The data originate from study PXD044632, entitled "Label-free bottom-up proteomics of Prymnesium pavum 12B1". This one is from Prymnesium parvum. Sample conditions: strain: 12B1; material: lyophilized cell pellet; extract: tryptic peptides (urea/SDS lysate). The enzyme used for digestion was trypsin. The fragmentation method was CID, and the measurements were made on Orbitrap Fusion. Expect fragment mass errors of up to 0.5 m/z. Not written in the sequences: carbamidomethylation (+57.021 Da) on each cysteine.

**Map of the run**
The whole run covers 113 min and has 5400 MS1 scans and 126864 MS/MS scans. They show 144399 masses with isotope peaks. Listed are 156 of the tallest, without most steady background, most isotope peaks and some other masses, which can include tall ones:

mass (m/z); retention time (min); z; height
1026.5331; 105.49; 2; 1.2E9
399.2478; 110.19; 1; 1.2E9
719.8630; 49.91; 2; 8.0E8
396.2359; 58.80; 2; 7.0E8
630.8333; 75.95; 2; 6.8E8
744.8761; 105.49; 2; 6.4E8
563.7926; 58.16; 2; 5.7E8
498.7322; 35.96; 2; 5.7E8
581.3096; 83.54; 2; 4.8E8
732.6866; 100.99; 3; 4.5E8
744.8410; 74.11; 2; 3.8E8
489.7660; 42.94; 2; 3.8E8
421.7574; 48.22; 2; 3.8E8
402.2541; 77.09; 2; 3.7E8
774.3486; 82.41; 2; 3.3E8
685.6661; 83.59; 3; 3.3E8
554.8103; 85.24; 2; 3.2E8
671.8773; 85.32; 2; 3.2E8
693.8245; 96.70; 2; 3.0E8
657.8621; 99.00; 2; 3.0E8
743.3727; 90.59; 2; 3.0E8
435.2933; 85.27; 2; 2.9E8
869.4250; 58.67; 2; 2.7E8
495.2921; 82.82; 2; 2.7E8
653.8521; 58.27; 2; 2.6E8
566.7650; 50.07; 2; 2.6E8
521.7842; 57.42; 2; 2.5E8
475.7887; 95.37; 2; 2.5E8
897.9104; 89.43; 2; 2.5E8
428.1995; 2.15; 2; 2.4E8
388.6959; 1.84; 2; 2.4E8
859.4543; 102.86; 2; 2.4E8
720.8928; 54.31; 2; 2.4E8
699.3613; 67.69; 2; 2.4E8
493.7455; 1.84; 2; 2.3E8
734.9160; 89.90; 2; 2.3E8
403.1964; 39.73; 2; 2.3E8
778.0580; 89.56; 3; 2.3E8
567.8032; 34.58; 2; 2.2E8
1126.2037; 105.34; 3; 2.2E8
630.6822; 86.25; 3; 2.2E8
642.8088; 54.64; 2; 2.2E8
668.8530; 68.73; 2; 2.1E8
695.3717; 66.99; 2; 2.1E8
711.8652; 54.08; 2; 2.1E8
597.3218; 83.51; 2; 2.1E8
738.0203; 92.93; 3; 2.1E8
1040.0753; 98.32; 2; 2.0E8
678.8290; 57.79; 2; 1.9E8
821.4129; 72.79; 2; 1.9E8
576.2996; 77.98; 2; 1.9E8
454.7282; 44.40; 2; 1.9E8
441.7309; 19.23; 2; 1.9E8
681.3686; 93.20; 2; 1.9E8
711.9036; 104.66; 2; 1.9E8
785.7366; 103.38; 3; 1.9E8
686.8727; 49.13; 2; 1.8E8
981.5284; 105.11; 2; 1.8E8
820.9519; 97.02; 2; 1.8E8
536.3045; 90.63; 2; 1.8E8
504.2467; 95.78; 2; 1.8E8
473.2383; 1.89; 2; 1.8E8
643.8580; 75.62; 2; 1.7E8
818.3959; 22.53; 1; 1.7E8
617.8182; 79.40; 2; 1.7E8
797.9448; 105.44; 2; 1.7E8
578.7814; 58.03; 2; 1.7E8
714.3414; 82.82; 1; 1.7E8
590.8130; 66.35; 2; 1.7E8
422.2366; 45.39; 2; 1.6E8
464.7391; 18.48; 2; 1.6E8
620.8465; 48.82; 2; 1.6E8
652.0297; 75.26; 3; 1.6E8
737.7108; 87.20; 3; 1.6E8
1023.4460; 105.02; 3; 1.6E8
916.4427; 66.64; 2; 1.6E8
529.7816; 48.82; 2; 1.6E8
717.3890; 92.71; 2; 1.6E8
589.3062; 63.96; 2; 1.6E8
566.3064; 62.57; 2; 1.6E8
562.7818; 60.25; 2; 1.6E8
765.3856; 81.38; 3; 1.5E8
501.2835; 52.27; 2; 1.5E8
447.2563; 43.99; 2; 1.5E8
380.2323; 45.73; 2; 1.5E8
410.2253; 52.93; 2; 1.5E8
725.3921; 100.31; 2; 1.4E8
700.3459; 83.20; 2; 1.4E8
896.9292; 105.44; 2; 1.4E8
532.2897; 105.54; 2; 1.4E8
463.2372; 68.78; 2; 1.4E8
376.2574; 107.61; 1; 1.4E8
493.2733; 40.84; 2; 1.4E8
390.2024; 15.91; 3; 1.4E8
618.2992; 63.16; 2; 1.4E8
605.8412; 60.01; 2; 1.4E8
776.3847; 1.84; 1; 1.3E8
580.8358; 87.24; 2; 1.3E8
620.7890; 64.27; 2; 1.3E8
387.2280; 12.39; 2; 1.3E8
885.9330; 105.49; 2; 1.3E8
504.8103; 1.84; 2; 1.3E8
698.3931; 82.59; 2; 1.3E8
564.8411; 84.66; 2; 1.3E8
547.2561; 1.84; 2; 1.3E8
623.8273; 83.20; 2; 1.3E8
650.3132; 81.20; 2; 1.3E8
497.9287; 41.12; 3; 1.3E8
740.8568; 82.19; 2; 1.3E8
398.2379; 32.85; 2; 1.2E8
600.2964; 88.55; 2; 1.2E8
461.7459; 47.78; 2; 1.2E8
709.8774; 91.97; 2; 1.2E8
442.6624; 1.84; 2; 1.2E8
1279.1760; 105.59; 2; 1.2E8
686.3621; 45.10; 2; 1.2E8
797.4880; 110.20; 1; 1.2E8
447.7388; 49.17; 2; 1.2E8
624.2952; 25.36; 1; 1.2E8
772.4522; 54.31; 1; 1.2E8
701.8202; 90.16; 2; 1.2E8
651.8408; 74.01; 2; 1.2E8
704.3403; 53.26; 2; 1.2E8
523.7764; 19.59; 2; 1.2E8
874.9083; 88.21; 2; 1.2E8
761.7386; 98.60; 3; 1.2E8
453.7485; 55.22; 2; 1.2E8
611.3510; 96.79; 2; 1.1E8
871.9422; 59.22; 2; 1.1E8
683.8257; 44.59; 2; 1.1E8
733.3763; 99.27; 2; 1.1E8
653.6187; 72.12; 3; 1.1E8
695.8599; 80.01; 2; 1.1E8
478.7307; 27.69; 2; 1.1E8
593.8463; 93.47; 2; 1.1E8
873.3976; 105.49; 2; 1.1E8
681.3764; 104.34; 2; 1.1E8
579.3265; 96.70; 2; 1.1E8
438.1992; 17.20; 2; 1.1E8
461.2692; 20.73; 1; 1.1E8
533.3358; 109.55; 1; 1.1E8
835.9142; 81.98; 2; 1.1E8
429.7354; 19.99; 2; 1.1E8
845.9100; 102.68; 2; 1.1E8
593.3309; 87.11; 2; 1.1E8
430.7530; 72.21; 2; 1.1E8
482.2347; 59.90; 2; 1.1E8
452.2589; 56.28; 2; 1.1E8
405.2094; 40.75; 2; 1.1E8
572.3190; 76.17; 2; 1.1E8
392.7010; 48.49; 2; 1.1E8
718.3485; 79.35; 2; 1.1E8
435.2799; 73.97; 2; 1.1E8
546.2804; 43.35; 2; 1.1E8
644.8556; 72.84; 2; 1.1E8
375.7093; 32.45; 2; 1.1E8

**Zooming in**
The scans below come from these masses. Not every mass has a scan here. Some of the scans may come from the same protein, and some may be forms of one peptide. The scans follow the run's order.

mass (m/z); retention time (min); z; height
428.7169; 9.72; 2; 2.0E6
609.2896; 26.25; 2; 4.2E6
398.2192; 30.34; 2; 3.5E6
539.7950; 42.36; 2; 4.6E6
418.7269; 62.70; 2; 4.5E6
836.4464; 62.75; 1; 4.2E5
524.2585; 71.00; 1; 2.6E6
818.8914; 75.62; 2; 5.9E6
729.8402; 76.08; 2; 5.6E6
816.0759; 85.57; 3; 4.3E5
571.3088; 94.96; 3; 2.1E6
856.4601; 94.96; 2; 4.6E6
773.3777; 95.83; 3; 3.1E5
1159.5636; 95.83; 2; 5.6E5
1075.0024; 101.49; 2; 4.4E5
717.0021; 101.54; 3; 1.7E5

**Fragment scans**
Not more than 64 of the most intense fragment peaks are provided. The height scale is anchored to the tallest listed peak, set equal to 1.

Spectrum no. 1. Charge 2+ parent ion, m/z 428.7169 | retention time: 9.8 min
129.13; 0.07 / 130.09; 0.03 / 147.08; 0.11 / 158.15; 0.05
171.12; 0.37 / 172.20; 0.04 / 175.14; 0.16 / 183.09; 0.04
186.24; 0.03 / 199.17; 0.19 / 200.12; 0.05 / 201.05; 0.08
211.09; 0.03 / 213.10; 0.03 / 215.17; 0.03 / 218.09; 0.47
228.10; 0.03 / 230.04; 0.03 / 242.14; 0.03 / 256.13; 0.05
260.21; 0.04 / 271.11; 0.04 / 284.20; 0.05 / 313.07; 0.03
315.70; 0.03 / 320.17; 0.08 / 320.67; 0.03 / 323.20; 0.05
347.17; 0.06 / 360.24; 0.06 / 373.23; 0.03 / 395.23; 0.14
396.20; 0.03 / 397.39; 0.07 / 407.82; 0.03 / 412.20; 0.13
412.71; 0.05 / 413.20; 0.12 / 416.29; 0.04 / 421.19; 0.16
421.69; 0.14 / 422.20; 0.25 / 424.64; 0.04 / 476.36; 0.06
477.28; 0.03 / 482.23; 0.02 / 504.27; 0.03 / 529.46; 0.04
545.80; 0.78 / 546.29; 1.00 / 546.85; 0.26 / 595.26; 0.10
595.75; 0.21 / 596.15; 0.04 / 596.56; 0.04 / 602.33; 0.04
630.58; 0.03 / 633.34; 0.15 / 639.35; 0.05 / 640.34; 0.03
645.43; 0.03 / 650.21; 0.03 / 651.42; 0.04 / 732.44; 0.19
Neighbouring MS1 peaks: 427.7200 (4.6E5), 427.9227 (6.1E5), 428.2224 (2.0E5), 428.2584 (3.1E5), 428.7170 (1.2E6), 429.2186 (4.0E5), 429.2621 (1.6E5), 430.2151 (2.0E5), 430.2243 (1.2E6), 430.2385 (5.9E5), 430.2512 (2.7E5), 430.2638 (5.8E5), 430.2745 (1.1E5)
Proposed peptides: no peptide assigned

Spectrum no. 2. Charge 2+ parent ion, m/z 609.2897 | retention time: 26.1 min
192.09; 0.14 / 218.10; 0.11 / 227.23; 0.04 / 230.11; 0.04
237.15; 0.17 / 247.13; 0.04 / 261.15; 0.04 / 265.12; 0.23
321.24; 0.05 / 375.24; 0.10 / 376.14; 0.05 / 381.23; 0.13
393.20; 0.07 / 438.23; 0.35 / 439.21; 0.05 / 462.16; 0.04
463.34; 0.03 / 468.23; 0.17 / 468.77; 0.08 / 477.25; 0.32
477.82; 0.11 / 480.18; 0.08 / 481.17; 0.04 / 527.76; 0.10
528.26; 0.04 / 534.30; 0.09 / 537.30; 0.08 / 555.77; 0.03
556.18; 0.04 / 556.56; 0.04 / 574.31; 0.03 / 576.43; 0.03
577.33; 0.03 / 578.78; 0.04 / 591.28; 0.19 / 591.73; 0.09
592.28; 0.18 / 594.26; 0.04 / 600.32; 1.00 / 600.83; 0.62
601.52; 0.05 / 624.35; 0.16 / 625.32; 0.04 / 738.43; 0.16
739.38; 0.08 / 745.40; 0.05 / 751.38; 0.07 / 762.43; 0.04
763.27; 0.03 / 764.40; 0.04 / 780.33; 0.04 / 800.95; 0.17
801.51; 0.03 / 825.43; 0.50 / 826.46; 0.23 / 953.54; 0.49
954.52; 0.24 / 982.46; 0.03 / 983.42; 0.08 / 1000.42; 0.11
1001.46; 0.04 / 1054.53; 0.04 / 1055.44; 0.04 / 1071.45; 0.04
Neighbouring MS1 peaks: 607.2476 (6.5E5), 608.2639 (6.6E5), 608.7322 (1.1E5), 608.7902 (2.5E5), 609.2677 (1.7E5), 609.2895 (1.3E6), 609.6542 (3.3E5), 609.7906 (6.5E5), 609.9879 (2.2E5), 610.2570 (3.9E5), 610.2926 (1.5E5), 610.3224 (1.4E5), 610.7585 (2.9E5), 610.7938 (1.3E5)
Proposed peptides:
- YTQSNSVGYAK (99%)
Assignments:
ion	m/z
y2	218.10
a2	237.15
b2-18	247.13
b2	265.12
b3-18	375.24
y3	381.23
b3	393.20
y4	438.23
y4 iso1	439.21
b4-18	462.16
y9-18^2	468.23
y9^2	477.25
b4	480.18
y10^2	527.76
y5	537.30
b5	594.26
precursor-18^2	600.32
y6	624.35
y6 iso1	625.32
y7	738.43
y7 iso1	739.38
b7-18	762.43
b7	780.33
y8	825.43
y8 iso1	826.46
y9	953.54
y9 iso1	954.52
b9-18	982.46
b9-17	983.42
b9	1000.42
b9 iso1	1001.46
b10	1071.45

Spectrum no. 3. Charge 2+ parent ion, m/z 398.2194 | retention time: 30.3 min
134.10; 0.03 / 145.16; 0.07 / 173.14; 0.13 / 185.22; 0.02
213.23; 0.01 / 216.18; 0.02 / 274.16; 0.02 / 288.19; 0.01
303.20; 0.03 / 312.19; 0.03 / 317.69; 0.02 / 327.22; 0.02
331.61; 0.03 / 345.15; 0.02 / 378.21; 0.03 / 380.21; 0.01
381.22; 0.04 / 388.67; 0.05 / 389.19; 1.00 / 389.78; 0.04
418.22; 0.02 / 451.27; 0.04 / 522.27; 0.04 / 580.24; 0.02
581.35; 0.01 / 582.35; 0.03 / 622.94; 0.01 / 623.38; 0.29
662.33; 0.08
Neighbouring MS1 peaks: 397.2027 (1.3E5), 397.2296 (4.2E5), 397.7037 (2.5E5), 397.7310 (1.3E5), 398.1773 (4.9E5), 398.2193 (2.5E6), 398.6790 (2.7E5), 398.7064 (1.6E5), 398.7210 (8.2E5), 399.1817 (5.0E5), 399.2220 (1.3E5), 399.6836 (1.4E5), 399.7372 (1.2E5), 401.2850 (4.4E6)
Proposed peptides:
- TATAYLR (98%)
Assignments:
ion	m/z
a2	145.16
b2	173.14
b3	274.16
y2	288.19
y5-18^2	303.20
y5^2	312.19
b4-18	327.22
b4	345.15
precursor-18^2	389.19
y3	451.27
y4	522.27
y5	623.38

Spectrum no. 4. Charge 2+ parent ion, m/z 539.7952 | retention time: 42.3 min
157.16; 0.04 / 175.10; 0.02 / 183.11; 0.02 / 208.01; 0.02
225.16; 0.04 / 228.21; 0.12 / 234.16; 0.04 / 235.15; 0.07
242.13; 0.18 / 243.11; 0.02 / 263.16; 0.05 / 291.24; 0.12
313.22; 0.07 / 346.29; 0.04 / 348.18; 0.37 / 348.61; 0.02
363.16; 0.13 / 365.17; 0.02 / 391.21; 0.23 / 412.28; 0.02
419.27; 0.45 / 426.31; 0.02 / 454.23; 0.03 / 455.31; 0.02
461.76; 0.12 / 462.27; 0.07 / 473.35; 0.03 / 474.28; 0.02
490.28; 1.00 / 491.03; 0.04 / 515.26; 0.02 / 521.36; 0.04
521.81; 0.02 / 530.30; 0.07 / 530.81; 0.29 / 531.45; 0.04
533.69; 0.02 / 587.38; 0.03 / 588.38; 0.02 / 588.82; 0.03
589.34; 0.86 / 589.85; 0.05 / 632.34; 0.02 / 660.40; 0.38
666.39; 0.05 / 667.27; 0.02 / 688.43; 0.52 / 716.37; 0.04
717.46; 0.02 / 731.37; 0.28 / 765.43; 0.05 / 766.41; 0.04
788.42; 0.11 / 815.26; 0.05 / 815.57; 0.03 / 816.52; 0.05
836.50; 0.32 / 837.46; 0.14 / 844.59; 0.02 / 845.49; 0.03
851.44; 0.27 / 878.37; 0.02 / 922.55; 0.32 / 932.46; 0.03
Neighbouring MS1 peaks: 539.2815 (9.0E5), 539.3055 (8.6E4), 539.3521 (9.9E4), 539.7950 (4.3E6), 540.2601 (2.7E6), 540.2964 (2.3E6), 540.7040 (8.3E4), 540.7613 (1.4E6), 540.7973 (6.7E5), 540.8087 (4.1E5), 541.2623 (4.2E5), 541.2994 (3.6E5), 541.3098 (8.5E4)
Proposed peptides:
- GVAYVVAAGGSK (99%)
Assignments:
ion	m/z
b2	157.16
b3	228.21
y2	234.16
y3	291.24
y4	348.18
a4	363.16
b4	391.21
y5	419.27
y9^2	426.31
y10^2	461.76
a5	462.27
y6 or b5	490.28
precursor-18^2	530.81
y7	589.34
a7	632.34
b7	660.40
y8	688.43
b8	731.37
b9	788.42
b10	845.49
y9	851.44
y10	922.55
b11	932.46

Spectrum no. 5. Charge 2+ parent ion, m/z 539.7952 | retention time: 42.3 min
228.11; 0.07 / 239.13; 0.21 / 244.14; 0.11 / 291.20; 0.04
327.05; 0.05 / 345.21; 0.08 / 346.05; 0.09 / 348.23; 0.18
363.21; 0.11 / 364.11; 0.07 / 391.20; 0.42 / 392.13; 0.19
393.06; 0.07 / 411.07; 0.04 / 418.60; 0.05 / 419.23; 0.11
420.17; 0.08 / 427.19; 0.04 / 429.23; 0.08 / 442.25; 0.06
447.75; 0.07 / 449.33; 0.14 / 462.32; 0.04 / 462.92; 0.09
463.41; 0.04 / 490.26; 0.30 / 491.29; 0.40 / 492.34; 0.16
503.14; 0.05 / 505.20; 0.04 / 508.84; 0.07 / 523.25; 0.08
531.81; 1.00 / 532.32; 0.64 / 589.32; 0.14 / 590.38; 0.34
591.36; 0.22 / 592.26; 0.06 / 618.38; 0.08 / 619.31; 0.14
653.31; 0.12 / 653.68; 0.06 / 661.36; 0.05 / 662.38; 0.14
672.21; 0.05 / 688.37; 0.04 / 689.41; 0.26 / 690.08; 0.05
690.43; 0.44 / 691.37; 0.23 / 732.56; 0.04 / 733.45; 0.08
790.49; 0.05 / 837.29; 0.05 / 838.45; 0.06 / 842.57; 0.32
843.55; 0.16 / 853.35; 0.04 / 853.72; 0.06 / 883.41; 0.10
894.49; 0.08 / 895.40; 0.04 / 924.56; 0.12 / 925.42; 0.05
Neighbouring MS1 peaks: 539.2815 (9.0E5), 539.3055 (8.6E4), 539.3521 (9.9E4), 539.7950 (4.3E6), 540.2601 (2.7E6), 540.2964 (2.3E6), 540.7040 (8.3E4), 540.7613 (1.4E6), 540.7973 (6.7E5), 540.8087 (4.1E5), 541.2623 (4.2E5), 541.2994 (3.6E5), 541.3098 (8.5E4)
Same precursor as scan 4 and at about the same time. Recurring here: that scan's b3, b4, y3, y4, y5 and y8.
Proposed peptides:
- GVAYVVAAGGSK (90%)
Assignments:
ion	m/z
b3	228.11
y3	291.20
y4	348.23
a4	363.21
b4	391.20
y5	419.23
a5	462.32
b5 or y6	490.26
y7 or b6	589.32
y8	688.37

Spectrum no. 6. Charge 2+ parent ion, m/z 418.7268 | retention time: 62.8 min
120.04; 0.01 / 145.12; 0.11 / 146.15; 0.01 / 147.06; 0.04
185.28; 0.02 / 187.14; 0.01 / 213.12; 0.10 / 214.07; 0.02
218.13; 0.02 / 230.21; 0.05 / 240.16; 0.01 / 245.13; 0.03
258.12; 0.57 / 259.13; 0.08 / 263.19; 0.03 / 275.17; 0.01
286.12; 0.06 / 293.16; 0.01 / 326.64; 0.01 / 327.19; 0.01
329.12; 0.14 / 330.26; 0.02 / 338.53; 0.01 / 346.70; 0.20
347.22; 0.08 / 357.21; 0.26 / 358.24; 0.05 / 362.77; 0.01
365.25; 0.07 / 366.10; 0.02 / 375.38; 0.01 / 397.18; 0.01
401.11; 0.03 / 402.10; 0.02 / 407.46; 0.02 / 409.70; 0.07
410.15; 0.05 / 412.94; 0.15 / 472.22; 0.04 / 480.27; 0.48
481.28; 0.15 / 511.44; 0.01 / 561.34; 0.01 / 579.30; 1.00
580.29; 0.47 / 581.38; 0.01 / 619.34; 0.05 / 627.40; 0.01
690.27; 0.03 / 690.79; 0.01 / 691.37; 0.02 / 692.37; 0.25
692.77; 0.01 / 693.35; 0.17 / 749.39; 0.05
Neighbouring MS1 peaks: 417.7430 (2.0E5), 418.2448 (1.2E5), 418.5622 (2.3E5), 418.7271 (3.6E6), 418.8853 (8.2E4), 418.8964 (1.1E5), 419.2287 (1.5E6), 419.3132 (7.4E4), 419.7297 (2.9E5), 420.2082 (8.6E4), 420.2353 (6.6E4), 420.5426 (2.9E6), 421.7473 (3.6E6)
Proposed peptides:
- SGLVDFAK (99%)
Assignments:
ion	m/z
b2	145.12
y1	147.06
y2	218.13
a3	230.21
b3	258.12
y6^2	346.70
y3-18	347.22
b4	357.21
b4 iso1	358.24
y3	365.25
y3 iso1	366.10
precursor-18^2	409.70
b5	472.22
y4	480.27
y4 iso1	481.28
y5	579.30
y5 iso1	580.29
b6	619.34
b7	690.27
y6	692.37
y7	749.39

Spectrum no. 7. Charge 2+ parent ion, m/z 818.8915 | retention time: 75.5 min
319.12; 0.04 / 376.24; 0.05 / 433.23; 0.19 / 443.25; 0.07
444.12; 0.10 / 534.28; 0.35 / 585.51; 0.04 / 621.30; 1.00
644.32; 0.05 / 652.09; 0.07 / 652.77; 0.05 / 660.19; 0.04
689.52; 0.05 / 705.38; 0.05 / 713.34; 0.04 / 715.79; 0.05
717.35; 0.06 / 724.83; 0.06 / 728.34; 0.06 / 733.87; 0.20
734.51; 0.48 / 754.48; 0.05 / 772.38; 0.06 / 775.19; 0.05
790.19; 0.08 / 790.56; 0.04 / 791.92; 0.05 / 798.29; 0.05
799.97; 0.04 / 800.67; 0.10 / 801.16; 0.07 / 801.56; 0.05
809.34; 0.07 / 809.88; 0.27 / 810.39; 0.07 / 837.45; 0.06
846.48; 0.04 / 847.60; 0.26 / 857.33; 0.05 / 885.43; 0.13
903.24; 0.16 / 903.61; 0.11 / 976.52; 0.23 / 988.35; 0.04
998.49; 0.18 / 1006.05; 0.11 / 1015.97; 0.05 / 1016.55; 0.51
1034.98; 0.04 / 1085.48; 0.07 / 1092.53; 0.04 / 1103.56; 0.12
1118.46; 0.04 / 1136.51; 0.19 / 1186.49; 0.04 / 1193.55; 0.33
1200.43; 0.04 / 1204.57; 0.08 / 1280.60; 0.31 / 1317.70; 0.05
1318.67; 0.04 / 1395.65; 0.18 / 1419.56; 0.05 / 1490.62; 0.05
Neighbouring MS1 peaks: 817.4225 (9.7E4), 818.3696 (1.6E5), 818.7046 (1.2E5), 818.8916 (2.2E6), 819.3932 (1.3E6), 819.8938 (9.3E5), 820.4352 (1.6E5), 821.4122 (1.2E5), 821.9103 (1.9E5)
Proposed peptides:
- GLADSGCELLSTGGTAK (99%)
Assignments:
ion	m/z
y3	319.12
y4	376.24
y5	433.23
b5	444.12
y6	534.28
y7	621.30
y8-17	717.35
y15^2	733.87
y8	734.51
b8-18	772.38
y16^2	790.56
precursor-18^2	809.88
y9	847.60
b9-18	885.43
b9	903.24
y10	976.52
b10-18	998.49
b10	1016.55
b11-18	1085.48
b11	1103.56
y11-18	1118.46
y11	1136.51
b12-18	1186.49
y12	1193.55
b12	1204.57
y13	1280.60
y14	1395.65
b15	1419.56
b16	1490.62

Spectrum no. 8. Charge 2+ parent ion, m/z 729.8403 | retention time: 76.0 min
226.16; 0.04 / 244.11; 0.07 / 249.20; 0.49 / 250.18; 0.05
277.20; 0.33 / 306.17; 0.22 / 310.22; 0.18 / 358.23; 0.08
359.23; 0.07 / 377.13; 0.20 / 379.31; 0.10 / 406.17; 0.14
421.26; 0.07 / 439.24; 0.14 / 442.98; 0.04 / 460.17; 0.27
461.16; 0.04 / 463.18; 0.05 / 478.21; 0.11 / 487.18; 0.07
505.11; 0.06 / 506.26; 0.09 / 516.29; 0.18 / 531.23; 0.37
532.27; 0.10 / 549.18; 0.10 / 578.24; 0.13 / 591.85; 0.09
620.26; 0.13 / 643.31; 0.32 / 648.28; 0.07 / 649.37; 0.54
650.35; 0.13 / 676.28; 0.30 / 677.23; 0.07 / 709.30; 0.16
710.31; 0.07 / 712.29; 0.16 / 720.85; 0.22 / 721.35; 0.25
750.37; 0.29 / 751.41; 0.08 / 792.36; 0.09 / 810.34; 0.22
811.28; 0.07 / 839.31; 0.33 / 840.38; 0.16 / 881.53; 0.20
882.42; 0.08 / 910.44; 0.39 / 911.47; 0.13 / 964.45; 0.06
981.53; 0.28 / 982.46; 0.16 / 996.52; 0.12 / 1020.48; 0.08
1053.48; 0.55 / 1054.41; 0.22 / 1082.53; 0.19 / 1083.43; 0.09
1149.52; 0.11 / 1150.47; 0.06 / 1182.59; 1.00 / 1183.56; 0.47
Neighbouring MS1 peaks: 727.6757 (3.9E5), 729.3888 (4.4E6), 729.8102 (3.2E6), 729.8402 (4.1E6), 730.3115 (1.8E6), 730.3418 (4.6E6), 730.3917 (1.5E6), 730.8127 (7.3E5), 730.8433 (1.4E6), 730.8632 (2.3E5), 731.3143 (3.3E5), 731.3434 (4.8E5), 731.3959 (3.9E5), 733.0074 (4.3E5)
Proposed peptides:
- YIEGDMTPIEYK (99%)
Assignments:
ion	m/z
a2	249.20
b2	277.20
y2	310.22
b3	406.17
y3-18	421.26
y3	439.24
b4	463.18
b5	578.24
y10^2	591.85
y11^2	648.28
y5	649.37
y5 iso1	650.35
b6	709.30
b6 iso1	710.31
precursor-18^2	720.85
y6	750.37
y6 iso1	751.41
b7-18	792.36
b7	810.34
b7 iso1	811.28
y7	881.53
y7 iso1	882.42
y8	996.52
b9	1020.48
y9	1053.48
y9 iso1	1054.41
b10	1149.52
b10 iso1	1150.47
y10	1182.59
y10 iso1	1183.56

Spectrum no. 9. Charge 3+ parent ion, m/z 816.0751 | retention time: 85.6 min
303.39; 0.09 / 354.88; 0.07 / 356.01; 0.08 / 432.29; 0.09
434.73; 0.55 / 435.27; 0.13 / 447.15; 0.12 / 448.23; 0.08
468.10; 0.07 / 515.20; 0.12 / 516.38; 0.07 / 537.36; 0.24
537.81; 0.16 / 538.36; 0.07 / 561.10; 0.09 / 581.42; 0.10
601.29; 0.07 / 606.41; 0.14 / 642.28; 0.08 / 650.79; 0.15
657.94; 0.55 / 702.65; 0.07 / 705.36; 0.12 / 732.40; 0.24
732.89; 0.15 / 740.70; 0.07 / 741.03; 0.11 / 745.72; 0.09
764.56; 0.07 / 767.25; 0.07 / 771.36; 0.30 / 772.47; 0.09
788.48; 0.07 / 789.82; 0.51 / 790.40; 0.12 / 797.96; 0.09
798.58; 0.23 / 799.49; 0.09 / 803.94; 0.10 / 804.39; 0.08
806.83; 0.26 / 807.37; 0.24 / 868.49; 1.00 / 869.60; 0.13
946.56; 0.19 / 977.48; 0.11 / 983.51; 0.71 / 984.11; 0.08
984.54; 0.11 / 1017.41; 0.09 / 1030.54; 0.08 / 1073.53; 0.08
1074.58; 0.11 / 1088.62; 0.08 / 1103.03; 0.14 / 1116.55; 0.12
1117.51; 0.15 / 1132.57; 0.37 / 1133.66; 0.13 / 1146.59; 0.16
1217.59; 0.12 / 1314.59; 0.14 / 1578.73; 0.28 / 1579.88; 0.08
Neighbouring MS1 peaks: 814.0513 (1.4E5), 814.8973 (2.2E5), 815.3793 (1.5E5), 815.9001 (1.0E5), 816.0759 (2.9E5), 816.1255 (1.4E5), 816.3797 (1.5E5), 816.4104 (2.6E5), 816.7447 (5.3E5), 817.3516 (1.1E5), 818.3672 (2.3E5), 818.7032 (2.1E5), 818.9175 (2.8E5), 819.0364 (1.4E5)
Proposed peptides:
- KGGSYIVLQADPAYDPPLEEQR (99%)
Assignments:
ion	m/z
y2	303.39
y3	432.29
y7^2	434.73
y4	561.10
b6	606.41
b13^2	650.79
y11^2	657.94
b7	705.36
b14^2	732.40
y6	771.36
y6 iso1	772.47
b15^2	789.82
y7	868.49
y7 iso1	869.60
b9	946.56
y17^2	977.48
y8	983.51
b10	1017.41
y19^2	1103.03
b11	1132.57
b11 iso1	1133.66
y9	1146.59
y10	1217.59
y11	1314.59
b15	1578.73
b15 iso1	1579.88

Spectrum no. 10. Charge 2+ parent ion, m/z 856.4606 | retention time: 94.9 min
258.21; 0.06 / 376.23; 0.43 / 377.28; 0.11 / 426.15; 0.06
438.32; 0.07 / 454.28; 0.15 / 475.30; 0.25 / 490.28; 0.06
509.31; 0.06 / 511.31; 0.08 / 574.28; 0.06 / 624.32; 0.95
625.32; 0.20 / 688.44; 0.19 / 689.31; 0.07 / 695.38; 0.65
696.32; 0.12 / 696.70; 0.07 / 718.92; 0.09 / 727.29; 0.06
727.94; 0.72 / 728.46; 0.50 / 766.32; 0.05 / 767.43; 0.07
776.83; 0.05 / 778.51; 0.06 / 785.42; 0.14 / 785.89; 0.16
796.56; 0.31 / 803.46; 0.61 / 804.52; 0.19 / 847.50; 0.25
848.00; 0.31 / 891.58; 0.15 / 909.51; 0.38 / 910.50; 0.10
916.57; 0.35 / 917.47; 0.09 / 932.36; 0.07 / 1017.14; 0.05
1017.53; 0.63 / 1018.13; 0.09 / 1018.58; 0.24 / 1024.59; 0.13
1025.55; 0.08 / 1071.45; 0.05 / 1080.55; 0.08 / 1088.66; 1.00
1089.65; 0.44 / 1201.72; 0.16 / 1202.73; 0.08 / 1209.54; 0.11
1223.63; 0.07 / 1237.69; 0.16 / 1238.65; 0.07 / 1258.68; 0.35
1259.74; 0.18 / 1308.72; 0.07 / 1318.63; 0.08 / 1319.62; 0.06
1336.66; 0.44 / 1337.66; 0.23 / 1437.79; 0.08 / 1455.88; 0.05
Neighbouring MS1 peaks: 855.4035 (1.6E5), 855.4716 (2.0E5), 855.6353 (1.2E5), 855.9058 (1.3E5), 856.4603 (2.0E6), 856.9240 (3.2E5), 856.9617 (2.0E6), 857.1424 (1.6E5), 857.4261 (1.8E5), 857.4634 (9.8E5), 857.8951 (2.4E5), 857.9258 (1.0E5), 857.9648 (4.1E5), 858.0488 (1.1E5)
Proposed peptides:
- AADPVGLATLDNVVTQK (99%)
Assignments:
ion	m/z
y3	376.23
y3 iso1	377.28
a5	426.15
b5	454.28
y4	475.30
y9^2	509.31
b6	511.31
y5	574.28
b7	624.32
b7 iso1	625.32
y6	688.44
y6 iso1	689.31
b8	695.38
b8 iso1	696.32
y14-18^2	718.92
y14^2	727.94
b9-18	778.51
y15^2	785.89
b9	796.56
y7	803.46
y7 iso1	804.52
precursor-18^2	847.50
b10-18	891.58
b10	909.51
b10 iso1	910.50
y8	916.57
y8 iso1	917.47
y9	1017.53
b11	1024.59
b11 iso1	1025.55
y10	1088.66
y10 iso1	1089.65
y11	1201.72
y11 iso1	1202.73
b13	1237.69
b13 iso1	1238.65
y12	1258.68
y12 iso1	1259.74
a14	1308.72
b14-18	1318.63
b14	1336.66
b14 iso1	1337.66

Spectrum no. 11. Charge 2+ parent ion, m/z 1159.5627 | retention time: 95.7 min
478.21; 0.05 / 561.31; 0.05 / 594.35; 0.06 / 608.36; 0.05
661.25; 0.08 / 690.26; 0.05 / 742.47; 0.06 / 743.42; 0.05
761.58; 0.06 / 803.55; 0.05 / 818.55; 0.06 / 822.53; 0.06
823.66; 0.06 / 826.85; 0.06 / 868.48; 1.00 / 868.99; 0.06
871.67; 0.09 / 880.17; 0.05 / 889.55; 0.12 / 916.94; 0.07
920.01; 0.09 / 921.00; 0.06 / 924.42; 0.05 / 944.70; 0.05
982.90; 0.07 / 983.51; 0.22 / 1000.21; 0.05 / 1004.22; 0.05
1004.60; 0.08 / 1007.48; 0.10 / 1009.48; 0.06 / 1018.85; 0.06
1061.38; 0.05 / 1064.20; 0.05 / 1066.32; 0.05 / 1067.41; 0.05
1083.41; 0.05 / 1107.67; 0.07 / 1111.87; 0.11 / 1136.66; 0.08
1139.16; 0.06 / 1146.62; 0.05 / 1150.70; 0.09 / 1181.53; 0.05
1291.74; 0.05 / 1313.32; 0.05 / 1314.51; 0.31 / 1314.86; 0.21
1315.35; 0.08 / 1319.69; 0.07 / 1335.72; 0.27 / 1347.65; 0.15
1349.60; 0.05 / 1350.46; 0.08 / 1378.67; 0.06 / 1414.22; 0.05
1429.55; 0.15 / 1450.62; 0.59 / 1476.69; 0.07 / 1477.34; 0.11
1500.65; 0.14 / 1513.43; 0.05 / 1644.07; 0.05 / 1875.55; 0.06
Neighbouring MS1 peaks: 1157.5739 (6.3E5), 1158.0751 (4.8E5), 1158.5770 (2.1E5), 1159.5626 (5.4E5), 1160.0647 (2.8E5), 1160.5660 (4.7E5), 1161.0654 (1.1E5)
Compared with scan 9, this peptide measures about 128.09 Da lighter. Recurring here: scan 9's y4, y7, y8, y9 and y11. Shifted by that mass: that scan's b6 to 478.21 (b5 here), b9 to 818.55 (b8 here), b10 to 889.55 (b9 here), b11 to 1004.60 (b10 here), b15 to 1450.62 (b14 here).
Proposed peptides:
- GGSYIVLQADPAYDPPLEEQR (99%)
Assignments:
ion	m/z
b5	478.21
y4	561.31
b7	690.26
b8	818.55
y7	868.48
y15^2 or b9-18	871.67
b9	889.55
y8	983.51
b10	1004.60
y9	1146.62
precursor-18^2	1150.70
y11	1314.51
b13	1335.72
y12	1429.55
b14	1450.62
y13	1500.65

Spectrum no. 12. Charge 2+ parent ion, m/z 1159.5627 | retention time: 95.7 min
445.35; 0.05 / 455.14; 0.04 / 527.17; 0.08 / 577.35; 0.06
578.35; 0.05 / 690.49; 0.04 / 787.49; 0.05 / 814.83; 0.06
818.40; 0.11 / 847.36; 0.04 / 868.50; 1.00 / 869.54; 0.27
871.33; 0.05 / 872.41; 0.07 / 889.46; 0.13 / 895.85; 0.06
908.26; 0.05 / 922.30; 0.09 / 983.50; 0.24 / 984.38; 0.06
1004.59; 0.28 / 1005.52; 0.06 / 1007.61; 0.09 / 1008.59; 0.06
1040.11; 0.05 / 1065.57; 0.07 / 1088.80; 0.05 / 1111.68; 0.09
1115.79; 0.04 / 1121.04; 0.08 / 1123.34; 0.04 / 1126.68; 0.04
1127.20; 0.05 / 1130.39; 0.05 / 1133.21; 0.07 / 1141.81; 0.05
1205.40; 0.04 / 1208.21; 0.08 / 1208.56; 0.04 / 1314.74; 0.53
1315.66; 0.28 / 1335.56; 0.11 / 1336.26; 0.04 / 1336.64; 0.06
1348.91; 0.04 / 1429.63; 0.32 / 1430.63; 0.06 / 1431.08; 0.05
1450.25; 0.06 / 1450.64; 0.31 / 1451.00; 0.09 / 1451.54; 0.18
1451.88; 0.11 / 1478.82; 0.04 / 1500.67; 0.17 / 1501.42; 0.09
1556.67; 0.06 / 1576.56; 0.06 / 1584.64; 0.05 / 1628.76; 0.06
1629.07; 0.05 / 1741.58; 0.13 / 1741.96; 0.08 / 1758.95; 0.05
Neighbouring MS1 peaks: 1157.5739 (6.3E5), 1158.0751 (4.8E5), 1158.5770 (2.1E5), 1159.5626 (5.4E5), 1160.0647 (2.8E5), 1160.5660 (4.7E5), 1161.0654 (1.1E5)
Same precursor as scan 11 and at about the same time. Recurring here: that scan's b10, b13, b14, y7, y8, y11, y12 and y13.
Proposed peptides:
- GGSYIVLQADPAYDPPLEEQR (90%)
Assignments:
ion	m/z
b6	577.35
b7	690.49
y14^2	814.83
b8	818.40
y7	868.50
y7 iso1	869.54
b9-17	872.41
b9	889.46
y8	983.50
y8 iso1	984.38
b10	1004.59
b10 iso1	1005.52
y11	1314.74
y11 iso1	1315.66
b13	1335.56
y12	1429.63
y12 iso1	1430.63
b14	1450.64
y13	1500.67
y14	1628.76
y15	1741.58

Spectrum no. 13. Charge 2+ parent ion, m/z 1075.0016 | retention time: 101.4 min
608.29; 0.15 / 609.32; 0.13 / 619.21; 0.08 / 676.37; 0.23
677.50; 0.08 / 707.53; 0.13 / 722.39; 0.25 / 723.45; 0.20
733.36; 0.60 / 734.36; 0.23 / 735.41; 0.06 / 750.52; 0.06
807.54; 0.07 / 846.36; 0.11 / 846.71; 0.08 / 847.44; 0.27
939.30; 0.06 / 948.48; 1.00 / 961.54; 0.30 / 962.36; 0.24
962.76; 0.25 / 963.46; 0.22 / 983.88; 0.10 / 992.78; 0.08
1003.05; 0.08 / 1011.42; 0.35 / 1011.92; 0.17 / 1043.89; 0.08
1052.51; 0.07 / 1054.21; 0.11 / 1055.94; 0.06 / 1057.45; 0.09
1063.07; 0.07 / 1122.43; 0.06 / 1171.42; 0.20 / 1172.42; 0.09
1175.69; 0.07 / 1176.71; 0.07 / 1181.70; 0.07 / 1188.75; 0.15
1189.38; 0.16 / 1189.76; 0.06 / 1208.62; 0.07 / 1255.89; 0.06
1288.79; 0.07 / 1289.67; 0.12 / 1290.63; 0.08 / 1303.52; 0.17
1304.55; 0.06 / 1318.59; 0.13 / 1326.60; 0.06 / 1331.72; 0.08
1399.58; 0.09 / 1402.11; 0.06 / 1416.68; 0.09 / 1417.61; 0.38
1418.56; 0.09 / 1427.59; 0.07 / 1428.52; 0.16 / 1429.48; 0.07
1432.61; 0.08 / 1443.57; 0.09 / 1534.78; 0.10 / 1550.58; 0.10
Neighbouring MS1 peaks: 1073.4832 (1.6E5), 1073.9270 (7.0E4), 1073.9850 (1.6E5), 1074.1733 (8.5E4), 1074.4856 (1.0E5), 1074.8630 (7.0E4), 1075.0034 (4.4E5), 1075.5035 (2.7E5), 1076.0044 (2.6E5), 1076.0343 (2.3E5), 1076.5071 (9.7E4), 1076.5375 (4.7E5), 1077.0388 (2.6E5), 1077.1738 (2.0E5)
Proposed peptides:
- GAPFADCIENIDIGGPTM(+15.99)VR (90%)
Assignments:
ion	m/z
y5	619.21
y6	676.37
y6 iso1	677.50
y7	733.36
y7 iso1	734.36
y8	846.36
y9 or b9	961.54
y18^2	1011.42
b10-18	1057.45
y11	1188.75
b12	1303.52
b12 iso1	1304.55
b13-17	1399.58
b13	1416.68

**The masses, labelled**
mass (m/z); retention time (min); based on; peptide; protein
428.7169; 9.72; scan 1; unlabelled; -
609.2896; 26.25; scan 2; YTQSNSVGYAK; MGS-like domain-containing protein (A0AB34JLV3)
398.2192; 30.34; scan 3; TATAYLR; MGS-like domain-containing protein (A0AB34JLV3)
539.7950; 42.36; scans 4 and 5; GVAYVVAAGGSK; MGS-like domain-containing protein (A0AB34JLV3)
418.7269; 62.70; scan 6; SGLVDFAK; MGS-like domain-containing protein (A0AB34JLV3)
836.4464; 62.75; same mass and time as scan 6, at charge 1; SGLVDFAK; MGS-like domain-containing protein (A0AB34JLV3)
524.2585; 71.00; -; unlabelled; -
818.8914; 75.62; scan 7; GLADSGCELLSTGGTAK; MGS-like domain-containing protein (A0AB34JLV3)
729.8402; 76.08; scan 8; YIEGDMTPIEYK; MGS-like domain-containing protein (A0AB34JLV3)
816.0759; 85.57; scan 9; KGGSYIVLQADPAYDPPLEEQR; MGS-like domain-containing protein (A0AB34JLV3)
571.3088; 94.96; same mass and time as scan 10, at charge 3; AADPVGLATLDNVVTQK; MGS-like domain-containing protein (A0AB34JLV3)
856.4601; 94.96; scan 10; AADPVGLATLDNVVTQK; MGS-like domain-containing protein (A0AB34JLV3)
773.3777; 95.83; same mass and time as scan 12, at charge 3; GGSYIVLQADPAYDPPLEEQR; MGS-like domain-containing protein (A0AB34JLV3)
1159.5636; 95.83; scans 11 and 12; GGSYIVLQADPAYDPPLEEQR; MGS-like domain-containing protein (A0AB34JLV3)
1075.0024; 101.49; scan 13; GAPFADCIENIDIGGPTM(+15.99)VR; MGS-like domain-containing protein (A0AB34JLV3)
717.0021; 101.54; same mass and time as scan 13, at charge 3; GAPFADCIENIDIGGPTM(+15.99)VR; MGS-like domain-containing protein (A0AB34JLV3)

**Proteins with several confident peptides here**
- Scans 2, 3, 4, 5, 6, 7, 8, 9, 10, 11, 12 and 13: 10 peptides of MGS-like domain-containing protein (AB1Y20_021362, A0AB34JLV3). These scans cover residues 14-38, 113-132, 299-305, 358-379, 391-407, 427-437, 500-511 and 560-571 of its 597 residues.